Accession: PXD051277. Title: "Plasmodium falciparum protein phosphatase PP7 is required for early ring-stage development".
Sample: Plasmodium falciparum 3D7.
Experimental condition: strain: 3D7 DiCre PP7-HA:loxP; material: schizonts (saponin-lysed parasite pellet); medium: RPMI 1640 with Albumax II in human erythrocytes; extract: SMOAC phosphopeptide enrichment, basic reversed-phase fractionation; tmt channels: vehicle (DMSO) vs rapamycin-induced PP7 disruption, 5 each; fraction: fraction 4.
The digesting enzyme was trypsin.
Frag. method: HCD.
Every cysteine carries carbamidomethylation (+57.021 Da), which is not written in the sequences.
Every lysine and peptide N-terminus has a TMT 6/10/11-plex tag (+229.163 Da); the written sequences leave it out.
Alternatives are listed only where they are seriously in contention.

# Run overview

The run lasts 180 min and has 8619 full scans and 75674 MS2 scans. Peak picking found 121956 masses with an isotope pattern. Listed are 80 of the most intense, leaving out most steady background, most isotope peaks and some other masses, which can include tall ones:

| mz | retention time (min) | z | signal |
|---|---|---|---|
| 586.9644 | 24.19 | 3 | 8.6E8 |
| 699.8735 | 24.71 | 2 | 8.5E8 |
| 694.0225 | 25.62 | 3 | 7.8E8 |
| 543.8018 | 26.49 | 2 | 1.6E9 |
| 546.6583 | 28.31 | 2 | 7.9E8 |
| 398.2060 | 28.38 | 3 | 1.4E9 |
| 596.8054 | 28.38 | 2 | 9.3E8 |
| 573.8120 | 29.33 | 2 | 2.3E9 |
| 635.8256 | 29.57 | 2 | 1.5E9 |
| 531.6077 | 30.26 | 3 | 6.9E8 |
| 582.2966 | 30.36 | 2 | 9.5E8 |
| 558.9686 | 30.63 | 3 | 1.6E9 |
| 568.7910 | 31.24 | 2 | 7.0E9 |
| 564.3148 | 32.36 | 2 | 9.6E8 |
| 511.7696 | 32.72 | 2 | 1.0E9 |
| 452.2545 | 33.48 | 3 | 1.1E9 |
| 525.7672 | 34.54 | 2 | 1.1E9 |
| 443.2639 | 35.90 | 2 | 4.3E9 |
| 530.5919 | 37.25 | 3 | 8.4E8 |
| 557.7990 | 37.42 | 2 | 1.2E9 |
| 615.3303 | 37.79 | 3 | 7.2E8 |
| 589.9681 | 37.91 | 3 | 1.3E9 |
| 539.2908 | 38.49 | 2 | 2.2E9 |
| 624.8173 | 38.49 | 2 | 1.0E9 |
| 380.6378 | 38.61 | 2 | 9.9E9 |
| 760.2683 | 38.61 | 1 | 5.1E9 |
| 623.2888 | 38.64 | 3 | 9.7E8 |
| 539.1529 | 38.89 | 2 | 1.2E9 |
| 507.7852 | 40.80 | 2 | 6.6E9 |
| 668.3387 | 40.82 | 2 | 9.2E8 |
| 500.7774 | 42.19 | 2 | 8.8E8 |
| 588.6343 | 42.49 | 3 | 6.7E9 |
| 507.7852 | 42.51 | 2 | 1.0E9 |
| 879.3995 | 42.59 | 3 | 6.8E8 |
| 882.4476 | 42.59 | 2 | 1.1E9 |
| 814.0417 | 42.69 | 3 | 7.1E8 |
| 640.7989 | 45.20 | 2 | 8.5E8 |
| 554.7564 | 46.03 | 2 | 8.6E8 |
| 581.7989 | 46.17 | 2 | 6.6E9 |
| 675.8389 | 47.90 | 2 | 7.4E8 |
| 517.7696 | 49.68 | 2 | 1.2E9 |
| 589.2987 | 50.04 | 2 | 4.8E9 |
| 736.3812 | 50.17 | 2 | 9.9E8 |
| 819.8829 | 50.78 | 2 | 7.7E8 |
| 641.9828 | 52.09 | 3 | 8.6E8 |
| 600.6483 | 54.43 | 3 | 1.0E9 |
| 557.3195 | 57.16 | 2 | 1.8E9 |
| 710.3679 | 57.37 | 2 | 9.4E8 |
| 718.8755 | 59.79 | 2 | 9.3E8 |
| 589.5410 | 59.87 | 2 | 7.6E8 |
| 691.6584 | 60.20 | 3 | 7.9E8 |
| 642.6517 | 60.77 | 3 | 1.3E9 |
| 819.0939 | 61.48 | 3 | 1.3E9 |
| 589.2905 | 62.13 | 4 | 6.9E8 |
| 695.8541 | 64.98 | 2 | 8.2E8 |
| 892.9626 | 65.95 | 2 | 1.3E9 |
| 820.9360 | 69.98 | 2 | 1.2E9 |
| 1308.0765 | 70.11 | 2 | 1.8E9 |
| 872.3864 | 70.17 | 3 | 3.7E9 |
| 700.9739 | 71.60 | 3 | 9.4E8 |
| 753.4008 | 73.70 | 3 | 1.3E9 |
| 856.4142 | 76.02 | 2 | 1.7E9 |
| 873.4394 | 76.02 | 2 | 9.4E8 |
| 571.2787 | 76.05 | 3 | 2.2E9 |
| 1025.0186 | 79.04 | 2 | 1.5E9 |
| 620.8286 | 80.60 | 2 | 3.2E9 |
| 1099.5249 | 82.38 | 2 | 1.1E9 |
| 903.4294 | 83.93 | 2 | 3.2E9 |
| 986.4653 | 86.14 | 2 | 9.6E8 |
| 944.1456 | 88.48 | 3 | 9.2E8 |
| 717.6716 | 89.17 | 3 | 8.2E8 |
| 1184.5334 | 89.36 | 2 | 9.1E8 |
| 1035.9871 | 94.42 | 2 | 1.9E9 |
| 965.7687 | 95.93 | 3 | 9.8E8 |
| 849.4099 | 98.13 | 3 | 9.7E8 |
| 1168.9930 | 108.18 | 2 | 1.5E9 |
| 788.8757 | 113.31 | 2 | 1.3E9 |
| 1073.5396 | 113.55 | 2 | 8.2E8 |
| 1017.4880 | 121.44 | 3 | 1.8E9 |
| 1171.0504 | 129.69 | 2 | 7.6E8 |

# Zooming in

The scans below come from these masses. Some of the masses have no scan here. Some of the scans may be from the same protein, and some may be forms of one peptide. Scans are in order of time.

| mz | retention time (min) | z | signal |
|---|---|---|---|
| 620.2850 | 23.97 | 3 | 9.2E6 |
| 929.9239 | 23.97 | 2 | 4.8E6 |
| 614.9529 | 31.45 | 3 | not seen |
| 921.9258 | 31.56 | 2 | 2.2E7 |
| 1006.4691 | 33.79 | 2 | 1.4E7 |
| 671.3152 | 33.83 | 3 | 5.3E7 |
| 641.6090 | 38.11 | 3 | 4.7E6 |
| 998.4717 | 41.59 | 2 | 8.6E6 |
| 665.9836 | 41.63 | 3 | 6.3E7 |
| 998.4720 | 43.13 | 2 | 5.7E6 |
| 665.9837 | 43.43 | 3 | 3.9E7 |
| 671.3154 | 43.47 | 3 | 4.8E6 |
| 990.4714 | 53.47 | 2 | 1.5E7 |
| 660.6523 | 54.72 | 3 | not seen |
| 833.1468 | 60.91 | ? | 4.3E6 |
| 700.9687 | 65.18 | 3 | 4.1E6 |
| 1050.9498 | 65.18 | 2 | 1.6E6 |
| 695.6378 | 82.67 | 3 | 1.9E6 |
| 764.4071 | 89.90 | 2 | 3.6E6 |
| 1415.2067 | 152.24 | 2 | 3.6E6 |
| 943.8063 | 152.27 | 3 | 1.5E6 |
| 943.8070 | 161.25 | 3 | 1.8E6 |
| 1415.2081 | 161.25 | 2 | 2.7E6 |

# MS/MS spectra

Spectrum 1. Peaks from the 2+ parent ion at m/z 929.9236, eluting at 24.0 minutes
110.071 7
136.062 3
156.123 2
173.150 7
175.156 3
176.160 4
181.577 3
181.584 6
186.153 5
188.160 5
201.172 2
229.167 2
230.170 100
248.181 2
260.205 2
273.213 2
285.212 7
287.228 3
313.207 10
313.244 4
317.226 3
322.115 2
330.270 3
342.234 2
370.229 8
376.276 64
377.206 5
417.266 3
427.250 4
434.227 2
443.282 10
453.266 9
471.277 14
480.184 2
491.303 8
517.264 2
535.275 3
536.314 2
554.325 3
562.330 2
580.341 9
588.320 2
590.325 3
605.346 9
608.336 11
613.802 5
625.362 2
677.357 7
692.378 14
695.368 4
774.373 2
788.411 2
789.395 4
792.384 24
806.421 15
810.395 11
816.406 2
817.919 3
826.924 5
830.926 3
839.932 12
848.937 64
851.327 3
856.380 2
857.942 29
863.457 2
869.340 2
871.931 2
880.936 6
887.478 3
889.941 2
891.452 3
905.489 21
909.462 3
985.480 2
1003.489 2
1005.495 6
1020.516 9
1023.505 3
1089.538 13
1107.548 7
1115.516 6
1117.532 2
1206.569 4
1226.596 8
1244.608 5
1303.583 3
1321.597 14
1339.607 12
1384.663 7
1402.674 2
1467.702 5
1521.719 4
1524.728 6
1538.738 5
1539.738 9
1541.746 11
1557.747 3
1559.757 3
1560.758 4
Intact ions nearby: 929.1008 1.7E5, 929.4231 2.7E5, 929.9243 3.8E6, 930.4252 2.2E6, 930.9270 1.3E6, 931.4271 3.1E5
Peaks accounted for: y1 376.28, y2 491.30, y3 605.35, y4 692.38, y5 806.42, y6 905.49, y7 1020.52, b1 377.21, b2 434.23, b3 535.28, y3-NH3 588.32, y5-H2O 788.41, y5-NH3 789.40, y6-H2O 887.48, y7-NH3 1003.49, y8-H3PO4 1089.54, y9-H3PO4 1226.60, y9-H3PO4++ 613.80, y11-H3PO4 1384.66, b2-CH4SO 370.23, b3-CH4SO 471.28, b3-H2O 517.26, b4-CH4SO 608.34, b6-H3PO4 856.38, precursor-H3PO4++ 880.94, immonium H 110.07, whole tag 230.17
Sequence: M[Oxidation]GTHS[Phospho]DVNSNDK
Match probability: 0.85
Runners-up: M[Oxidation]GT[Phospho]HSDVNSNDK 0.10

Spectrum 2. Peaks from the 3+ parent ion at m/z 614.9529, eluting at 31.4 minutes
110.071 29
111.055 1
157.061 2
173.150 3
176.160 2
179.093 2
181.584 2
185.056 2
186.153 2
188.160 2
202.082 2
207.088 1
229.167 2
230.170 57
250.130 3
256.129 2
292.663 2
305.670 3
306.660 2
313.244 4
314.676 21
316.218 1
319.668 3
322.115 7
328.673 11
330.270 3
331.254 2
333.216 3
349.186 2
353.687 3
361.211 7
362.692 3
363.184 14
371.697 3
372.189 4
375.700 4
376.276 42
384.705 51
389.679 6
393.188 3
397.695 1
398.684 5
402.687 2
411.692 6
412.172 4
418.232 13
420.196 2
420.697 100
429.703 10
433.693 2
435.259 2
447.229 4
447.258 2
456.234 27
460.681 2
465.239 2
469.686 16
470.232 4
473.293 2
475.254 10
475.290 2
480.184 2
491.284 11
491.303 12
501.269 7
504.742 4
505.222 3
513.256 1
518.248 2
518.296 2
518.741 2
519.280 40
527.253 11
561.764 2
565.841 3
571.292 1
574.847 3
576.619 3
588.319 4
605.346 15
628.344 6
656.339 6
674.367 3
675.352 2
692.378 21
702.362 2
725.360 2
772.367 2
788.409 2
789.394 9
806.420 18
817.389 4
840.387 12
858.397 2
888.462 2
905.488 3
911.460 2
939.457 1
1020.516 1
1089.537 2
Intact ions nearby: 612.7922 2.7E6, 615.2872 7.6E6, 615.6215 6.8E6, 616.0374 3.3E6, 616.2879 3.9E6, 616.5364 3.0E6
Compared with scan 1, this peptide measures about 16.00 Da lighter. Shared peaks include that scan's y1, y2, y3, y4, y5, y6 and y7. Shifted by that mass: that scan's b1 to 361.21, b2 to 418.23, b3 to 519.28.
Peaks accounted for: y1 376.28, y2 491.30, y3 605.35, y4 692.38, y5 806.42, y6 905.49, y7 1020.52, b1 361.21, b2 418.23, b3 519.28, b4 656.34, b4++ 328.67, b5++ 412.17, b6++ 469.69, y2-H2O 473.29, y3-NH3 588.32, y4-H2O 674.37, y4-NH3 675.35, y5-H2O 788.41, y5-NH3 789.39, y6-NH3 888.46, y8-H3PO4 1089.54, b3-H2O 501.27, b4-H2O++ 319.67, b5-H3PO4 725.36, b5-H3PO4++ 363.18, b6-H3PO4 840.39, b6-H3PO4++ 420.70, b6-H2O++ 460.68, b7-H3PO4 939.46, b7-H3PO4++ 470.23, b8-H3PO4++ 527.25, a1 333.22, a3 491.28, a4 628.34, internal NS 202.08, immonium H 110.07, whole tag 230.17
Sequence: MGTHS[Phospho]DVNSNDK
Match probability: 0.99
Runners-up: none found

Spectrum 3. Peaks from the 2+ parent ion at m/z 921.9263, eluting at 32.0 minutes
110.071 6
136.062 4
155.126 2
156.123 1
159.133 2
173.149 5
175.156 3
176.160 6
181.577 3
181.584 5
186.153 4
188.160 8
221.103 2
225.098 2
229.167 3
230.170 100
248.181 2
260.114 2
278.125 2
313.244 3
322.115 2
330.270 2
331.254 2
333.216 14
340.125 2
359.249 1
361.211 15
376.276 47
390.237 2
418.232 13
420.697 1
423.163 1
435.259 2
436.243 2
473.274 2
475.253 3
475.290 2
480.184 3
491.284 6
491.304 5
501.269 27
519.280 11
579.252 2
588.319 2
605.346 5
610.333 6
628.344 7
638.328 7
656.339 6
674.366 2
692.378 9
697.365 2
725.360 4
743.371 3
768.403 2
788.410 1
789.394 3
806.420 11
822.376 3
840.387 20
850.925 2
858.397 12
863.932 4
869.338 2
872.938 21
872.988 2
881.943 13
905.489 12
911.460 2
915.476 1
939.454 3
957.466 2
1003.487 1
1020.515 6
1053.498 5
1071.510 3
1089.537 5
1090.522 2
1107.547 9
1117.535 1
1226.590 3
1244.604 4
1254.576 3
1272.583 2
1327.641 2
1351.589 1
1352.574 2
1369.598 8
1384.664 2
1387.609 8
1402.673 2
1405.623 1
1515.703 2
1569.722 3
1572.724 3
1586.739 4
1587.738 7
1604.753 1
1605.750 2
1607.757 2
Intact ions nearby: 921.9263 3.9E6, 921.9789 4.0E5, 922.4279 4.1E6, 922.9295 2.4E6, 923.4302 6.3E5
The same neutral mass as scan 2, in a different charge state. Shared peaks include that scan's b4, y1, y2, y3, y4, y5, y6 and y7.
Peaks accounted for: y1 376.28, y2 491.30, y3 605.35, y4 692.38, y5 806.42, y6 905.49, y7 1020.52, b1 361.21, b2 418.23, b3 519.28, b4 656.34, y1-NH3 359.25, y3-NH3 588.32, y4-H2O 674.37, y5-H2O 788.41, y5-NH3 789.39, y7-NH3 1003.49, y8-H3PO4 1089.54, y9-H3PO4 1226.59, y10-H3PO4 1327.64, y11-H3PO4 1384.66, b3-H2O 501.27, b4-H2O 638.33, b5-H3PO4 725.36, b6-H3PO4 840.39, b6-H3PO4++ 420.70, b7-H3PO4 939.45, b8-H3PO4 1053.50, b10-H3PO4 1254.58, b11-H3PO4 1369.60, a1 333.22, a2 390.24, a3 491.28, a4 628.34, precursor-H3PO4++ 872.94, immonium H 110.07, whole tag 230.17
Sequence: MGTHS[Phospho]DVNSNDK
Match probability: 0.55
Runners-up: MGT[Phospho]HSDVNSNDK 0.40

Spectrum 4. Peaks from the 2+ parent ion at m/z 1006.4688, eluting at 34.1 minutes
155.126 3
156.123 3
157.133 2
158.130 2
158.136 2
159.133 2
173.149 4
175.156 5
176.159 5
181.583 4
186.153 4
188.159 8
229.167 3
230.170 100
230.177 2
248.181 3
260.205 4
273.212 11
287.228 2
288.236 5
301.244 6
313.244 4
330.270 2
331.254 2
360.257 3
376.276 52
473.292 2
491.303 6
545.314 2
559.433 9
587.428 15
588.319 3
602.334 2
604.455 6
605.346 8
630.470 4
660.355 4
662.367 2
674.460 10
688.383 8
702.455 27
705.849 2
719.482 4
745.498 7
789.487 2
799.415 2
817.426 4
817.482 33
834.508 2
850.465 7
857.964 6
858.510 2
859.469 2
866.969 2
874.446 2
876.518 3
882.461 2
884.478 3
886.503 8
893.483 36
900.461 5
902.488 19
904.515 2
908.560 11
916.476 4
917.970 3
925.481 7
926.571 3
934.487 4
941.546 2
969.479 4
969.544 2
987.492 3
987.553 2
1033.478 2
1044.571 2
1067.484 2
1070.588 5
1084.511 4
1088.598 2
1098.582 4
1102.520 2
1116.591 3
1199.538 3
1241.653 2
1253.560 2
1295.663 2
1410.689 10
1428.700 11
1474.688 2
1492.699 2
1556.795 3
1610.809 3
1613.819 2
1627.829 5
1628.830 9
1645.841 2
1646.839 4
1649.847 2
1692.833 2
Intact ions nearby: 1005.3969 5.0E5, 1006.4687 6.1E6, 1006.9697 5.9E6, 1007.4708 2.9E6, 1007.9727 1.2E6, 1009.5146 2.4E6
Peaks accounted for: y1 376.28, y2 491.30, y3 605.35, b1 587.43, b2 702.46, b3 817.48, y2-H2O 473.29, y3-NH3 588.32, y4-CH4SO 688.38, y5-CH4SO 817.43, b4-H3PO4 886.50, a1 559.43, a2 674.46, a3 789.49, whole tag 230.17
Sequence: KDDS[Phospho]M[Oxidation]EM[Oxidation]NDK
Match probability: 0.99
Runners-up: none found

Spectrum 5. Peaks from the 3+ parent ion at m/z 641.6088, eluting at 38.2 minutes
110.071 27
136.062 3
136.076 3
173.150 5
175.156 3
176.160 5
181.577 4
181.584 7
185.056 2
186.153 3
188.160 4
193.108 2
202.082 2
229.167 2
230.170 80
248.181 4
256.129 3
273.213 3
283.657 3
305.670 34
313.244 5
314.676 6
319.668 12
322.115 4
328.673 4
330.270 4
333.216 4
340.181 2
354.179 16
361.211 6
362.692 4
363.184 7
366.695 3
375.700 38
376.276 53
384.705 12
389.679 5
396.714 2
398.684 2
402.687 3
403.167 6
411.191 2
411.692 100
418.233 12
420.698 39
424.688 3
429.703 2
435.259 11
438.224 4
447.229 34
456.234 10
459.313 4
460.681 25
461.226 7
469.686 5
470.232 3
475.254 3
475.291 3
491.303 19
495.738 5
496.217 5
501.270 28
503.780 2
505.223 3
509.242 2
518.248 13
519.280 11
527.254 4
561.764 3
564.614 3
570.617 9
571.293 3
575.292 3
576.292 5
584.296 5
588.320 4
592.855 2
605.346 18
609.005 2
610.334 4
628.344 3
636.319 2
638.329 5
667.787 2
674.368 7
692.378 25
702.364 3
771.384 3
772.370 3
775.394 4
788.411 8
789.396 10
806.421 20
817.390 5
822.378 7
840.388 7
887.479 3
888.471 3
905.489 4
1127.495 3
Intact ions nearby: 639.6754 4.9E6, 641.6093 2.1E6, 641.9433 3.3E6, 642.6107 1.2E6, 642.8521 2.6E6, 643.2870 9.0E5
Compared with scan 2, the neutral mass is about 79.97 Da heavier. Shared peaks include that scan's b1, b2, b3, b4++, b6++, y1, y2 and y3.
Peaks accounted for: y1 376.28, y2 491.30, y3 605.35, b1 361.21, b2 418.23, b3 519.28, b4++ 328.67, b6++ 469.69, y3-NH3 588.32, y4-H3PO4 674.37, y5-H3PO4 788.41, y6-H3PO4 887.48, b3-H2O 501.27, b4-H2O 638.33, b4-H2O++ 319.67, b5-H3PO4++ 363.18, b5-H2O++ 403.17, b6-H3PO4 840.39, b6-H3PO4++ 420.70, b6-H2O++ 460.68, b7-H3PO4++ 470.23, b8-H3PO4++ 527.25, a1 333.22, immonium H 110.07, whole tag 230.17
Sequence: MGTHS[Phospho]DVNS[Phospho]NDK
Match probability: 0.75
Runners-up: MGT[Phospho]HS[Phospho]DVNSNDK 0.20; MGT[Phospho]HSDVNS[Phospho]NDK 0.05

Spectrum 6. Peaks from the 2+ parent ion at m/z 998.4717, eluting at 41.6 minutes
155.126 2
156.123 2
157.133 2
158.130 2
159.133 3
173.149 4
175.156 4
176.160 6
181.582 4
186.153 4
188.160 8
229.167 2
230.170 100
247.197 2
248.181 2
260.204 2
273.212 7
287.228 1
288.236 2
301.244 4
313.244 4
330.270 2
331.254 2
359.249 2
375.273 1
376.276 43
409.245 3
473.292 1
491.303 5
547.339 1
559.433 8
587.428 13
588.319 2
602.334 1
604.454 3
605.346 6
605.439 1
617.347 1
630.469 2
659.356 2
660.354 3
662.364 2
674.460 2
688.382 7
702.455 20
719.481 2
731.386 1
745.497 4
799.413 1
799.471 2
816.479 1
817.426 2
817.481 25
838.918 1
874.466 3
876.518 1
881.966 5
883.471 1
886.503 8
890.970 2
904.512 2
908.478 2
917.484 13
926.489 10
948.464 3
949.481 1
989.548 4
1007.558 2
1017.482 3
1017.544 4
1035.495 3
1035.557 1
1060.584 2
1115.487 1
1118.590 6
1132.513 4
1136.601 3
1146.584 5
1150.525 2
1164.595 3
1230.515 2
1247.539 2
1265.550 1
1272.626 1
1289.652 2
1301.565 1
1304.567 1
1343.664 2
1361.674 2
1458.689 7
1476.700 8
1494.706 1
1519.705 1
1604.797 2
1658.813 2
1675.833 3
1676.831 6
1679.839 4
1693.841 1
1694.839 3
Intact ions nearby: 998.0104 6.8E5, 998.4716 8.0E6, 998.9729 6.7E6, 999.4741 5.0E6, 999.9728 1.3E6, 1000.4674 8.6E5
Compared with scan 4, the neutral mass is about 15.99 Da lighter. Recurring here: scan 4's b1, b2, b3, y1, y2 and y3.
Peaks accounted for: y1 376.28, y2 491.30, y3 605.35, b1 587.43, b2 702.46, b3 817.48, y1-NH3 359.25, y2-H2O 473.29, y3-NH3 588.32, y4-CH4SO 688.38, y5-CH4SO 817.43, y6-CH4SO 948.46, b3-H2O 799.47, b4-H3PO4 886.50, b5-H3PO4 1017.54, b6-H3PO4 1146.58, a1 559.43, a2 674.46, precursor-H3PO4++ 949.48, whole tag 230.17
Sequence: KDDS[Phospho]MEM[Oxidation]NDK
Match probability: 0.98
Runners-up: none found

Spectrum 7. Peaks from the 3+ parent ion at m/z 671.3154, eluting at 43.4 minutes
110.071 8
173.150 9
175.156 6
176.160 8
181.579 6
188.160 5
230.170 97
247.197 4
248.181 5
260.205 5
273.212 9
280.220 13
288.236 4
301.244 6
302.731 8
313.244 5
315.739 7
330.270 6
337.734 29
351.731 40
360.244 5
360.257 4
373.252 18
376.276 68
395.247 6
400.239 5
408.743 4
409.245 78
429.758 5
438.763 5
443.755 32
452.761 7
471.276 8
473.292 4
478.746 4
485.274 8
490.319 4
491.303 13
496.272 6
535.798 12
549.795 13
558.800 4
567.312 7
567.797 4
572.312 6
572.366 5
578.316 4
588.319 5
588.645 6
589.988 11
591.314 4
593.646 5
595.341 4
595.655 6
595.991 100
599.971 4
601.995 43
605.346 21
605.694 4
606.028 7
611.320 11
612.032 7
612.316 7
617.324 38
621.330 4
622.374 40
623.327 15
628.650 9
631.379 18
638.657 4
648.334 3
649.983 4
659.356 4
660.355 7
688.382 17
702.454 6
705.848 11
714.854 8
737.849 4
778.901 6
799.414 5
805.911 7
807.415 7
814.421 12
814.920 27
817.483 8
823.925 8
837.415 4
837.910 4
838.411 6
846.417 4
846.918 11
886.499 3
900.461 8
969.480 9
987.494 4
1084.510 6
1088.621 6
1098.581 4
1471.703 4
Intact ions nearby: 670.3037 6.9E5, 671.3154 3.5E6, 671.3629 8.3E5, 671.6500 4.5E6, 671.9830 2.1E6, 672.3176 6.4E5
Same neutral mass as scan 4, in a different charge state, but 9 min later. Shared peaks include that scan's b2, b3, y1, y2 and y3.
Peaks accounted for: y1 376.28, y2 491.30, y3 605.35, b2 702.45, b2++ 351.73, b3 817.48, b3++ 409.25, y2-H2O 473.29, y3-NH3 588.32, y4-CH4SO 688.38, b3-H2O++ 400.24, b4-H3PO4 886.50, b4-H3PO4++ 443.76, precursor-H3PO4+++ 638.66, precursor-CH4SO+++ 649.98, whole tag 230.17
Sequence: KDDS[Phospho]M[Oxidation]EM[Oxidation]NDK
Match probability: 0.99
Runners-up: none found

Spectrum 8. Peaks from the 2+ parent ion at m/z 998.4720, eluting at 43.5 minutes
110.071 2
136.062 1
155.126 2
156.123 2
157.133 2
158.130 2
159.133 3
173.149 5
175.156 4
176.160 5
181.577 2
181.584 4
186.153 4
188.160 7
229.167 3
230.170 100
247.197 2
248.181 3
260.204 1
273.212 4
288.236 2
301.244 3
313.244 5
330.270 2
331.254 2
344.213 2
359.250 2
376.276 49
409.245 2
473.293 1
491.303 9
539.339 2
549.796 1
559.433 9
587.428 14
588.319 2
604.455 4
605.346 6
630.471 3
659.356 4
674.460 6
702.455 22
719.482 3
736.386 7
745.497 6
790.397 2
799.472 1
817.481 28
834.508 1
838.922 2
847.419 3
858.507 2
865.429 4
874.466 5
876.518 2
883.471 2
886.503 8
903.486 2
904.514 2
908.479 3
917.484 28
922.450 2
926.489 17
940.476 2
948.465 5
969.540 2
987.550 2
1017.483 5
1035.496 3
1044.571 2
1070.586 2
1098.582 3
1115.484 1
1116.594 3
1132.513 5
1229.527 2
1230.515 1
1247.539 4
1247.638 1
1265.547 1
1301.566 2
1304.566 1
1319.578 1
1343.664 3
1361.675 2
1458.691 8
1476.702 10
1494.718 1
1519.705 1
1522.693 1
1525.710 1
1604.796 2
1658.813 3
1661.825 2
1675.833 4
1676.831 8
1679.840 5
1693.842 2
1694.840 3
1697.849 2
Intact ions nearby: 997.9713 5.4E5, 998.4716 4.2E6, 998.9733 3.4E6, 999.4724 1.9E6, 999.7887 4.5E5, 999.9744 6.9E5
The same precursor as scan 6, but 2 min later. A modification may sit on another residue here, which would move the fragments between the two sites. The peaks in common include scan 6's b1, b2, b3, y1, y2 and y3.
Peaks accounted for: y1 376.28, y2 491.30, y3 605.35, y4 736.39, y5 865.43, b1 587.43, b2 702.46, b3 817.48, y1-NH3 359.25, y2-H2O 473.29, y3-NH3 588.32, y5-H2O 847.42, y6-CH4SO 948.47, b3-H2O 799.47, b4-H3PO4 886.50, b9-H3PO4 1522.69, a1 559.43, a2 674.46, whole tag 230.17
Sequence: KDDS[Phospho]M[Oxidation]EMNDK
Match probability: 0.99
Runners-up: none found

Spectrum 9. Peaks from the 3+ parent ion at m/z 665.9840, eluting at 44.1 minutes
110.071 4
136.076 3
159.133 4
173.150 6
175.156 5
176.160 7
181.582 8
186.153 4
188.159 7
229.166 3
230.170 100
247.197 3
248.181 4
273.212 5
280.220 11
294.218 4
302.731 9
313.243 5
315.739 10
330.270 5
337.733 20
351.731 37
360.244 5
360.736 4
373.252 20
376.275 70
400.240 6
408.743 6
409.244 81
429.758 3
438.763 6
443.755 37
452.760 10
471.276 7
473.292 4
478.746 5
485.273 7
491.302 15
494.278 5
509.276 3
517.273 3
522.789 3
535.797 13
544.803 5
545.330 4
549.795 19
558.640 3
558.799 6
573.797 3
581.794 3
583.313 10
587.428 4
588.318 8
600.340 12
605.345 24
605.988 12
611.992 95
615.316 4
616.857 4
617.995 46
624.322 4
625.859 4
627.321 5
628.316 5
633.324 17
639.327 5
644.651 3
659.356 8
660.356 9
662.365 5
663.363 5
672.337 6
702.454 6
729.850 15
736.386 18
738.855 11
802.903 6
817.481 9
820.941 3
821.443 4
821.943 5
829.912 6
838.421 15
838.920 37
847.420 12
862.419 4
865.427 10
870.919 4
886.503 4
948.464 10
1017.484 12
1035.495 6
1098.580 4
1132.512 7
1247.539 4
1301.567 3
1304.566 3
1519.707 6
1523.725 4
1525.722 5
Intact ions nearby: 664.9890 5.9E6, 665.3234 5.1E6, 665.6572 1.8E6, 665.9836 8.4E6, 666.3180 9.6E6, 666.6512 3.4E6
Same neutral mass as scan 8, at another charge. Recurring here: that scan's b1, b2, b3, y1, y2, y3, y4 and y5.
Peaks accounted for: y1 376.28, y2 491.30, y3 605.35, y4 736.39, y5 865.43, b1 587.43, b1++ 294.22, b2 702.45, b2++ 351.73, b3 817.48, b3++ 409.24, y2-H2O 473.29, y3-NH3 588.32, y5-H2O 847.42, y6-CH4SO 948.46, b3-H2O++ 400.24, b4-H3PO4 886.50, b4-H3PO4++ 443.76, b5-H3PO4++ 517.27, b6-H3PO4++ 581.79, precursor-H3PO4+++ 633.32, precursor-CH4SO+++ 644.65, whole tag 230.17
Sequence: KDDS[Phospho]M[Oxidation]EMNDK
Match probability: 0.99
Runners-up: none found

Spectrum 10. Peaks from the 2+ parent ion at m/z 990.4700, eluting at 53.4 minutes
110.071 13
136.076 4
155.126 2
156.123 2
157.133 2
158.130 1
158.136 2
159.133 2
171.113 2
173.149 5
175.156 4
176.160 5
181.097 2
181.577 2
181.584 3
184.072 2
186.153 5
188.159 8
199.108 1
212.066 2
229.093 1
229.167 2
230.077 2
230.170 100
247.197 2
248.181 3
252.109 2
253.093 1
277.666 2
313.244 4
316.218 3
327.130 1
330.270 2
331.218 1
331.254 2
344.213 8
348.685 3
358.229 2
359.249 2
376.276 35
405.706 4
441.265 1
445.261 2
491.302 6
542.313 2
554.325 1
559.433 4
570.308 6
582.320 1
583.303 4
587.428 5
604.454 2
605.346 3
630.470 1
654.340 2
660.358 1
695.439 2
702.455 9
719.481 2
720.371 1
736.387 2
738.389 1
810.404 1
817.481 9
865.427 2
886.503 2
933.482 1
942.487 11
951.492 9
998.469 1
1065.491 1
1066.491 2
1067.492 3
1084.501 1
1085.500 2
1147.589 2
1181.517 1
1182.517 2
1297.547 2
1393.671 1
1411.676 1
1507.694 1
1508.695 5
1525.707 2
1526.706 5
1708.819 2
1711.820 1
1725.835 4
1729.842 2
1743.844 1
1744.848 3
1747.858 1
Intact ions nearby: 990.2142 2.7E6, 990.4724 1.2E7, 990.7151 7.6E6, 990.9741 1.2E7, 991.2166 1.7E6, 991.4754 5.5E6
Compared with scan 6, the neutral mass is about 16.00 Da lighter. Shared peaks include scan 6's b1, b2, b3, y1, y2 and y3.
Peaks accounted for: y1 376.28, y2 491.30, y3 605.35, y4 736.39, y5 865.43, b1 587.43, b2 702.46, b3 817.48, y1-NH3 359.25, y7-H3PO4 1065.49, b4-H3PO4 886.50, a1 559.43, whole tag 230.17
Sequence: KDDS[Phospho]MEMNDK
Match probability: 0.99
Runners-up: none found

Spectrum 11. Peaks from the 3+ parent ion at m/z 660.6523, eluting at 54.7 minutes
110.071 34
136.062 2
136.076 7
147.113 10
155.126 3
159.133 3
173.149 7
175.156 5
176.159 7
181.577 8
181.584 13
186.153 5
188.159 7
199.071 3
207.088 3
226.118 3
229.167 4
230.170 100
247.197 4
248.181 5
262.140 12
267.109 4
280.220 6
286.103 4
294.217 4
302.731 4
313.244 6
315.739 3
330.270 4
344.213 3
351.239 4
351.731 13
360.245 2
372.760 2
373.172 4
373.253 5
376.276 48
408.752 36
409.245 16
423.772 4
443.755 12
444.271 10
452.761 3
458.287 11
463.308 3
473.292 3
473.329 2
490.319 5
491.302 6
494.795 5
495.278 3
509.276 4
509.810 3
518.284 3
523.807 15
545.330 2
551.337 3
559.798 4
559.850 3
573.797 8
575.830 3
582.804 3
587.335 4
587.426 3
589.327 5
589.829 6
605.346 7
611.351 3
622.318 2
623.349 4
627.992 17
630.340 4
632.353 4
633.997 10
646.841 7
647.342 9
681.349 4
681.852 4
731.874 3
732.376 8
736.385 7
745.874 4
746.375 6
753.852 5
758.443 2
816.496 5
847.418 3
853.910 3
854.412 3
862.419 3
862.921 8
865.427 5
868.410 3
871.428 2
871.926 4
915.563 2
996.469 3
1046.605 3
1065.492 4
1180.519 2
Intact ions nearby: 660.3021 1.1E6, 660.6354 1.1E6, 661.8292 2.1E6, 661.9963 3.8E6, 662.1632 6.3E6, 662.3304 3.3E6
The same neutral mass as scan 10, at another charge. The peaks in common include that scan's b1, y1, y2, y3, y4 and y5.
Peaks accounted for: y1 376.28, y2 491.30, y3 605.35, y4 736.39, y5 865.43, y6 996.47, b1 587.43, b1++ 294.22, b2++ 351.73, b3++ 409.25, y2-H2O 473.29, y3-H2O 587.34, y5-H2O 847.42, y7-H3PO4 1065.49, y8-H3PO4 1180.52, b4-H3PO4++ 443.76, b5-H3PO4++ 509.28, b6-H3PO4++ 573.80, b9-H3PO4++ 753.85, precursor-H3PO4+++ 627.99, whole tag 230.17
Sequence: KDDS[Phospho]MEMNDK
Match probability: 0.99
Runners-up: none found

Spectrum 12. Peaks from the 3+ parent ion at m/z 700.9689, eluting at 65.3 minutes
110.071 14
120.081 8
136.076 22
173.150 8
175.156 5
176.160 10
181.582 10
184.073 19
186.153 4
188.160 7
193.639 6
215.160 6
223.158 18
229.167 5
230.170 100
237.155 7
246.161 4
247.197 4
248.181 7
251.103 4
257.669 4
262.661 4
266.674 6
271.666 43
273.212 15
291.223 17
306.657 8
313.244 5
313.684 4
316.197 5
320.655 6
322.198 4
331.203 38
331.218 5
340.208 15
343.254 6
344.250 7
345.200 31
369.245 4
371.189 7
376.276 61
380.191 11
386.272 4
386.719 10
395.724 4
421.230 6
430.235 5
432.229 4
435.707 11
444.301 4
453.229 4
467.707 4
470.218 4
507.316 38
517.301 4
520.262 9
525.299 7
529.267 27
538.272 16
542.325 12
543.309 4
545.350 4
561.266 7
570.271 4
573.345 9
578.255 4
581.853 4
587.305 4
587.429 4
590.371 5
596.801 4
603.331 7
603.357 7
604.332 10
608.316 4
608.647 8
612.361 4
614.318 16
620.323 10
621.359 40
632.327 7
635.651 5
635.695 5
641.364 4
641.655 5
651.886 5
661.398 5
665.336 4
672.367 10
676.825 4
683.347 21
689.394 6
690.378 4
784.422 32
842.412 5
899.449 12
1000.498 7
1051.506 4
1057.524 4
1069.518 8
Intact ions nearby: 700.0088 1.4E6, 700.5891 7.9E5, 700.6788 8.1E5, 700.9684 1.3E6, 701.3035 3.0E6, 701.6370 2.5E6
Peaks accounted for: y1 376.28, y2 507.32, y3 621.36, y4 784.42, y5 899.45, y6 1000.50, b1 386.27, b1++ 193.64, b2++ 237.16, b3++ 320.66, b5++ 467.71, y3-NH3 604.33, y7-H3PO4 1069.52, b3-H3PO4 542.33, b3-H3PO4++ 271.67, b4-H3PO4 689.39, b4-H3PO4++ 345.20, immonium F 120.08, immonium Y 136.08, whole tag 230.17
Sequence: RSS[Phospho]FM[Oxidation]S[Phospho]TDYNMK
Match probability: 0.85
Runners-up: RSS[Phospho]FM[Oxidation]ST[Phospho]DYNMK 0.05; RS[Phospho]SFM[Oxidation]S[Phospho]TDYNMK 0.05

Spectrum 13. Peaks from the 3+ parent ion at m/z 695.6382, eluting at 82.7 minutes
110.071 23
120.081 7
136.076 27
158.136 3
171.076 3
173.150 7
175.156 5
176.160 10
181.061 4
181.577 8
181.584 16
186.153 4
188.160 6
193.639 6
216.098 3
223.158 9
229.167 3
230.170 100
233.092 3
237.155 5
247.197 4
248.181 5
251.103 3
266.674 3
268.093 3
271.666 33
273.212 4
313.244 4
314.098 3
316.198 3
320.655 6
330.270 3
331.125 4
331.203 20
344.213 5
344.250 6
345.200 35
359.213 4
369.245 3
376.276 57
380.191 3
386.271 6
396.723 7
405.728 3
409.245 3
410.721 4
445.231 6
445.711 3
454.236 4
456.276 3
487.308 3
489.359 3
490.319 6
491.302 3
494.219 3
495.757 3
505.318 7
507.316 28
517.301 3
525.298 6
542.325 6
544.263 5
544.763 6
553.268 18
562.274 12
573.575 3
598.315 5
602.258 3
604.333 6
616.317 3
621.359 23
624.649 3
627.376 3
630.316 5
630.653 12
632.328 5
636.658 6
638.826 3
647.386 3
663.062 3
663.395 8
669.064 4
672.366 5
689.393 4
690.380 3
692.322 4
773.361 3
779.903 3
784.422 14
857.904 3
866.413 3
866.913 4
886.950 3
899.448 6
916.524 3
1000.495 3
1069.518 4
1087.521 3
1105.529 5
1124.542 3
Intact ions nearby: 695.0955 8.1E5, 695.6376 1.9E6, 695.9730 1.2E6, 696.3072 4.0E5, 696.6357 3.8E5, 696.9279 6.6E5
Against scan 12, this peptide measures about 15.99 Da lighter. Shared peaks include that scan's b2++, b3++, y1, y2, y3, y4, y5 and y6.
Peaks accounted for: y1 376.28, y2 507.32, y3 621.36, y4 784.42, y5 899.45, y6 1000.50, b1 386.27, b1++ 193.64, b2++ 237.16, b3++ 320.66, y3-NH3 604.33, y7-H3PO4 1069.52, b2-NH3 456.28, b3-H3PO4 542.33, b3-H3PO4++ 271.67, b4-H3PO4 689.39, b4-H3PO4++ 345.20, b5-H3PO4++ 410.72, b6-H3PO4++ 494.22, b8-H3PO4++ 602.26, immonium F 120.08, immonium Y 136.08, whole tag 230.17
Sequence: RSS[Phospho]FMS[Phospho]TDYNMK
Match probability: 0.85
Runners-up: RSS[Phospho]FMST[Phospho]DYNMK 0.10

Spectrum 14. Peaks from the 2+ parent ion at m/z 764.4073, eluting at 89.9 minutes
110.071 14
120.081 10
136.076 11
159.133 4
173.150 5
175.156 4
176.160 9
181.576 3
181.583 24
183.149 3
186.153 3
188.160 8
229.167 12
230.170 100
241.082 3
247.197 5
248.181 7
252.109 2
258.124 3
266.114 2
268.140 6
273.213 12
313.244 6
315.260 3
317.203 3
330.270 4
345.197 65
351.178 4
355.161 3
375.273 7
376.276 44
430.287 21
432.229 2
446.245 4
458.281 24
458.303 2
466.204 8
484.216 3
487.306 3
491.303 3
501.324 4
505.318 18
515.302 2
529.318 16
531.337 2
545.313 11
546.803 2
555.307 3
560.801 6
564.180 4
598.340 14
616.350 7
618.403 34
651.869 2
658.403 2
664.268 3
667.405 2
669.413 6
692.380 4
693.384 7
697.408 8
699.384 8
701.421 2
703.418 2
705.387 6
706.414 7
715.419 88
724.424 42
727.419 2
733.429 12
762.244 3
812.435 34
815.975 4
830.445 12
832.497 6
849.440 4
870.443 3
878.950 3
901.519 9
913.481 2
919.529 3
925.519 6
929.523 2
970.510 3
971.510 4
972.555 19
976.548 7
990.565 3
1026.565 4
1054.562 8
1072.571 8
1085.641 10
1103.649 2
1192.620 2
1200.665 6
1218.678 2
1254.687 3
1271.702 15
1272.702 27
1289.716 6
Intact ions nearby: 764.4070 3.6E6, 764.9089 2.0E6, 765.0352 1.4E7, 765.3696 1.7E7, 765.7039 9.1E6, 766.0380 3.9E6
Peaks accounted for: y1 376.28, y2 505.32, y3 618.40, y4 733.43, y5 832.50, b1 345.20, b2 458.28, b3 529.32, y2-H2O 487.31, y6-H3PO4 901.52, y7-H3PO4 972.56, y8-H3PO4 1085.64, b4-H3PO4 598.34, b5-H3PO4 697.41, b6-H3PO4 812.44, b7-H3PO4 925.52, b8-H3PO4 1054.56, a1 317.20, a2 430.29, a3 501.32, precursor-H3PO4++ 715.42, whole tag 230.17
Sequence: DIAS[Phospho]VDIEK
Match probability: 0.99
Runners-up: none found

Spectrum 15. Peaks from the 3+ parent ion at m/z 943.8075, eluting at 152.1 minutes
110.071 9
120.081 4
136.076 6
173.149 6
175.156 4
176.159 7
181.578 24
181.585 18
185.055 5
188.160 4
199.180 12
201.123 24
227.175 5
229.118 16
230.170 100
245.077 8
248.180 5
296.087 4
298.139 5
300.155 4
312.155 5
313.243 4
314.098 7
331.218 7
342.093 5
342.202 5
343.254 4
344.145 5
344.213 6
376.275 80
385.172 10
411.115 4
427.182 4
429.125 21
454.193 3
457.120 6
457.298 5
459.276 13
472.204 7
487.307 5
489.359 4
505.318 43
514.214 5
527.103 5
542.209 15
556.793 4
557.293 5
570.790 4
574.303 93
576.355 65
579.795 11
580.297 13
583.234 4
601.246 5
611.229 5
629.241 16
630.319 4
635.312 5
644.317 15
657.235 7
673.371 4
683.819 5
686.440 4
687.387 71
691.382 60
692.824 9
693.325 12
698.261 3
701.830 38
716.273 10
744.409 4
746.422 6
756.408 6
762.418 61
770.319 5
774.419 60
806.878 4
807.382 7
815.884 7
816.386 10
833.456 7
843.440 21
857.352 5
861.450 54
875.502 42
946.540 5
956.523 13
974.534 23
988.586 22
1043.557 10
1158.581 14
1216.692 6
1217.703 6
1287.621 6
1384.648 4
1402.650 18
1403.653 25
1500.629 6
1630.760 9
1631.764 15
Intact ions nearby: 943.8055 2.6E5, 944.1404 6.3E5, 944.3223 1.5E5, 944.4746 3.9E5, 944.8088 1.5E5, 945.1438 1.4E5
Peaks accounted for: y1 376.28, y2 505.32, y3 576.36, y4 691.38, y5 762.42, y6 875.50, y7 988.59, y9 1216.69, b1 331.22, b2 459.28, b3 574.30, b4 687.39, b5 774.42, b6 861.45, b7 974.53, b11 1500.63, y2-H2O 487.31, y4-H2O 673.37, y5-H2O 744.41, b5-H2O 756.41, b6-H2O 843.44, b7-H2O 956.52, b8-H3PO4 1043.56, b9-H3PO4 1158.58, b10-H3PO4 1287.62, b11-H3PO4 1402.65, b13-H3PO4 1630.76, a5 746.42, a6 833.46, a7 946.54, internal II-CO 199.18, internal IS 201.12, internal II 227.18, internal DI 229.12, internal DE 245.08, internal LAD 300.16, internal IDI 342.20, internal DID 344.15, internal S[Phospho]DED 527.10, whole tag 230.17, y9 isotope 1217.70, b11-H3PO4 isotope 1403.65, b13-H3PO4 isotope 1631.76
Sequence: TQDISSIS[Phospho]DEDIDIILADAEK
Match probability: 0.99
Runners-up: none found

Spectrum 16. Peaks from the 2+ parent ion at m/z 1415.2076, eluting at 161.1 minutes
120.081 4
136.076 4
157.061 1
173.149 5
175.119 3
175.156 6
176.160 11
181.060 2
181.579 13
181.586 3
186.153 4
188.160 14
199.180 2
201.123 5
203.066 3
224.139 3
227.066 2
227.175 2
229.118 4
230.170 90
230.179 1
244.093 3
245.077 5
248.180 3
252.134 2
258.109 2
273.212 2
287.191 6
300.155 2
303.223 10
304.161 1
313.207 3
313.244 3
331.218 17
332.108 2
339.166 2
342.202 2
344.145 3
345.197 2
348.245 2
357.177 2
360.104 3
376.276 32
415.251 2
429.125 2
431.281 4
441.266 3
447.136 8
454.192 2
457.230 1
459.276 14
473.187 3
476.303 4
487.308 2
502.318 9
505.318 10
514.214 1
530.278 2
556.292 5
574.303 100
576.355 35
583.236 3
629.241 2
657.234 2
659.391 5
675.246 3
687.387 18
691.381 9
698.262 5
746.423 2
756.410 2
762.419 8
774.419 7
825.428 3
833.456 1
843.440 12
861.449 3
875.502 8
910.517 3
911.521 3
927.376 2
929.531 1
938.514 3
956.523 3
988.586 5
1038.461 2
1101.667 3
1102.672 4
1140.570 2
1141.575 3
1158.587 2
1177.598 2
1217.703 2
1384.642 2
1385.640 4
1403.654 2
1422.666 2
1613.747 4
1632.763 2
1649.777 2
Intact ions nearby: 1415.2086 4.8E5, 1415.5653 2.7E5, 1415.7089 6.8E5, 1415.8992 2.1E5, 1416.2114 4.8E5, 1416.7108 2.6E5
The same neutral mass as scan 15, in a different charge state, but 9 min later. Shared peaks include scan 15's b6, y1, y2, y3, y4, y5, y6 and y7.
Peaks accounted for: y1 376.28, y2 505.32, y3 576.36, y4 691.38, y5 762.42, y6 875.50, y7 988.59, y8 1101.67, b1 331.22, b2 459.28, b3 574.30, b4 687.39, b5 774.42, b6 861.45, y2-H2O 487.31, b2-H2O 441.27, b3-H2O 556.29, b5-H2O 756.41, b6-H2O 843.44, b7-H2O 956.52, b9-H3PO4 1158.59, a1 303.22, a2 431.28, a4 659.39, a5 746.42, a6 833.46, internal II-CO 199.18, internal IS 201.12, internal DE-H2O 227.07, internal II 227.18, internal DI 229.12, internal QD 244.09, internal DE 245.08, internal ADA 258.11, internal LAD 300.16, internal IDI 342.20, internal DID 344.15, internal QDI 357.18, internal DED 360.10, internal DIDI 457.23, internal DEDI 473.19, whole tag 230.17, y8 isotope 1102.67
Sequence: TQDISSIS[Phospho]DEDIDIILADAEK
Match probability: 0.90
Runners-up: TQDISS[Phospho]ISDEDIDIILADAEK 0.10

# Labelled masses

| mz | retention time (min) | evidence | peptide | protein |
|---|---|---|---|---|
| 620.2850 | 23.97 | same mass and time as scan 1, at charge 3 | M[Oxidation]GTHS[Phospho]DVNSNDK (site uncertain) | Chromatin remodeling protein (Q8IIW0) |
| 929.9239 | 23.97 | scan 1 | M[Oxidation]GTHS[Phospho]DVNSNDK (site uncertain) | Chromatin remodeling protein (Q8IIW0) |
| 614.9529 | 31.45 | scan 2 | MGTHS[Phospho]DVNSNDK | Chromatin remodeling protein (Q8IIW0) |
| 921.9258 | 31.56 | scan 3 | MGTHS[Phospho]DVNSNDK (site uncertain) | Chromatin remodeling protein (Q8IIW0) |
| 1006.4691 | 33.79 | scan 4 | KDDS[Phospho]M[Oxidation]EM[Oxidation]NDK | Chromatin remodeling protein (Q8IIW0) |
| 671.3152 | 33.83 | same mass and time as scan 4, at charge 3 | KDDS[Phospho]M[Oxidation]EM[Oxidation]NDK | Chromatin remodeling protein (Q8IIW0) |
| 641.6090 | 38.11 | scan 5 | MGTHS[Phospho]DVNS[Phospho]NDK (site uncertain) | Chromatin remodeling protein (Q8IIW0) |
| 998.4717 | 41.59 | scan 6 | KDDS[Phospho]MEM[Oxidation]NDK | Chromatin remodeling protein (Q8IIW0) |
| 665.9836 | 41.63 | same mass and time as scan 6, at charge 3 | KDDS[Phospho]MEM[Oxidation]NDK | Chromatin remodeling protein (Q8IIW0) |
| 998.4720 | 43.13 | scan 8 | KDDS[Phospho]M[Oxidation]EMNDK | Chromatin remodeling protein (Q8IIW0) |
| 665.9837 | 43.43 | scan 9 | KDDS[Phospho]M[Oxidation]EMNDK | Chromatin remodeling protein (Q8IIW0) |
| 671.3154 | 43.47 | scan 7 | KDDS[Phospho]M[Oxidation]EM[Oxidation]NDK | Chromatin remodeling protein (Q8IIW0) |
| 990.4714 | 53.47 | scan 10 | KDDS[Phospho]MEMNDK | Chromatin remodeling protein (Q8IIW0) |
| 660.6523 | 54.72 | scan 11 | KDDS[Phospho]MEMNDK | Chromatin remodeling protein (Q8IIW0) |
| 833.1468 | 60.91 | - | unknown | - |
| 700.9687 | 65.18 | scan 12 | RSS[Phospho]FM[Oxidation]S[Phospho]TDYNMK (site uncertain) | Chromatin remodeling protein (Q8IIW0) |
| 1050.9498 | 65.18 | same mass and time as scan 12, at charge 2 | RSS[Phospho]FM[Oxidation]S[Phospho]TDYNMK (site uncertain) | Chromatin remodeling protein (Q8IIW0) |
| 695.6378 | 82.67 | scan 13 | RSS[Phospho]FMS[Phospho]TDYNMK (site uncertain) | Chromatin remodeling protein (Q8IIW0) |
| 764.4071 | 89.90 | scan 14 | DIAS[Phospho]VDIEK | Chromatin remodeling protein (Q8IIW0) |
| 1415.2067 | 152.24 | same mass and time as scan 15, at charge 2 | TQDISSIS[Phospho]DEDIDIILADAEK | Chromatin remodeling protein (Q8IIW0) |
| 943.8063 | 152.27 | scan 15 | TQDISSIS[Phospho]DEDIDIILADAEK | Chromatin remodeling protein (Q8IIW0) |
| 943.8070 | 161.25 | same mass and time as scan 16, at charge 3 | TQDISSIS[Phospho]DEDIDIILADAEK (site uncertain) | Chromatin remodeling protein (Q8IIW0) |
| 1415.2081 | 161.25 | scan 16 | TQDISSIS[Phospho]DEDIDIILADAEK (site uncertain) | Chromatin remodeling protein (Q8IIW0) |

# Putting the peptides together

- Scans 1, 2, 3, 4, 5, 6, 7, 8, 9, 10, 11, 12, 13, 14, 15 and 16: 5 peptides of Chromatin remodeling protein (PF3D7_1104200, Q8IIW0). These scans cover residues 161-170, 807-827, 1051-1062, 1066-1077 and 1187-1195 of its 1426 residues.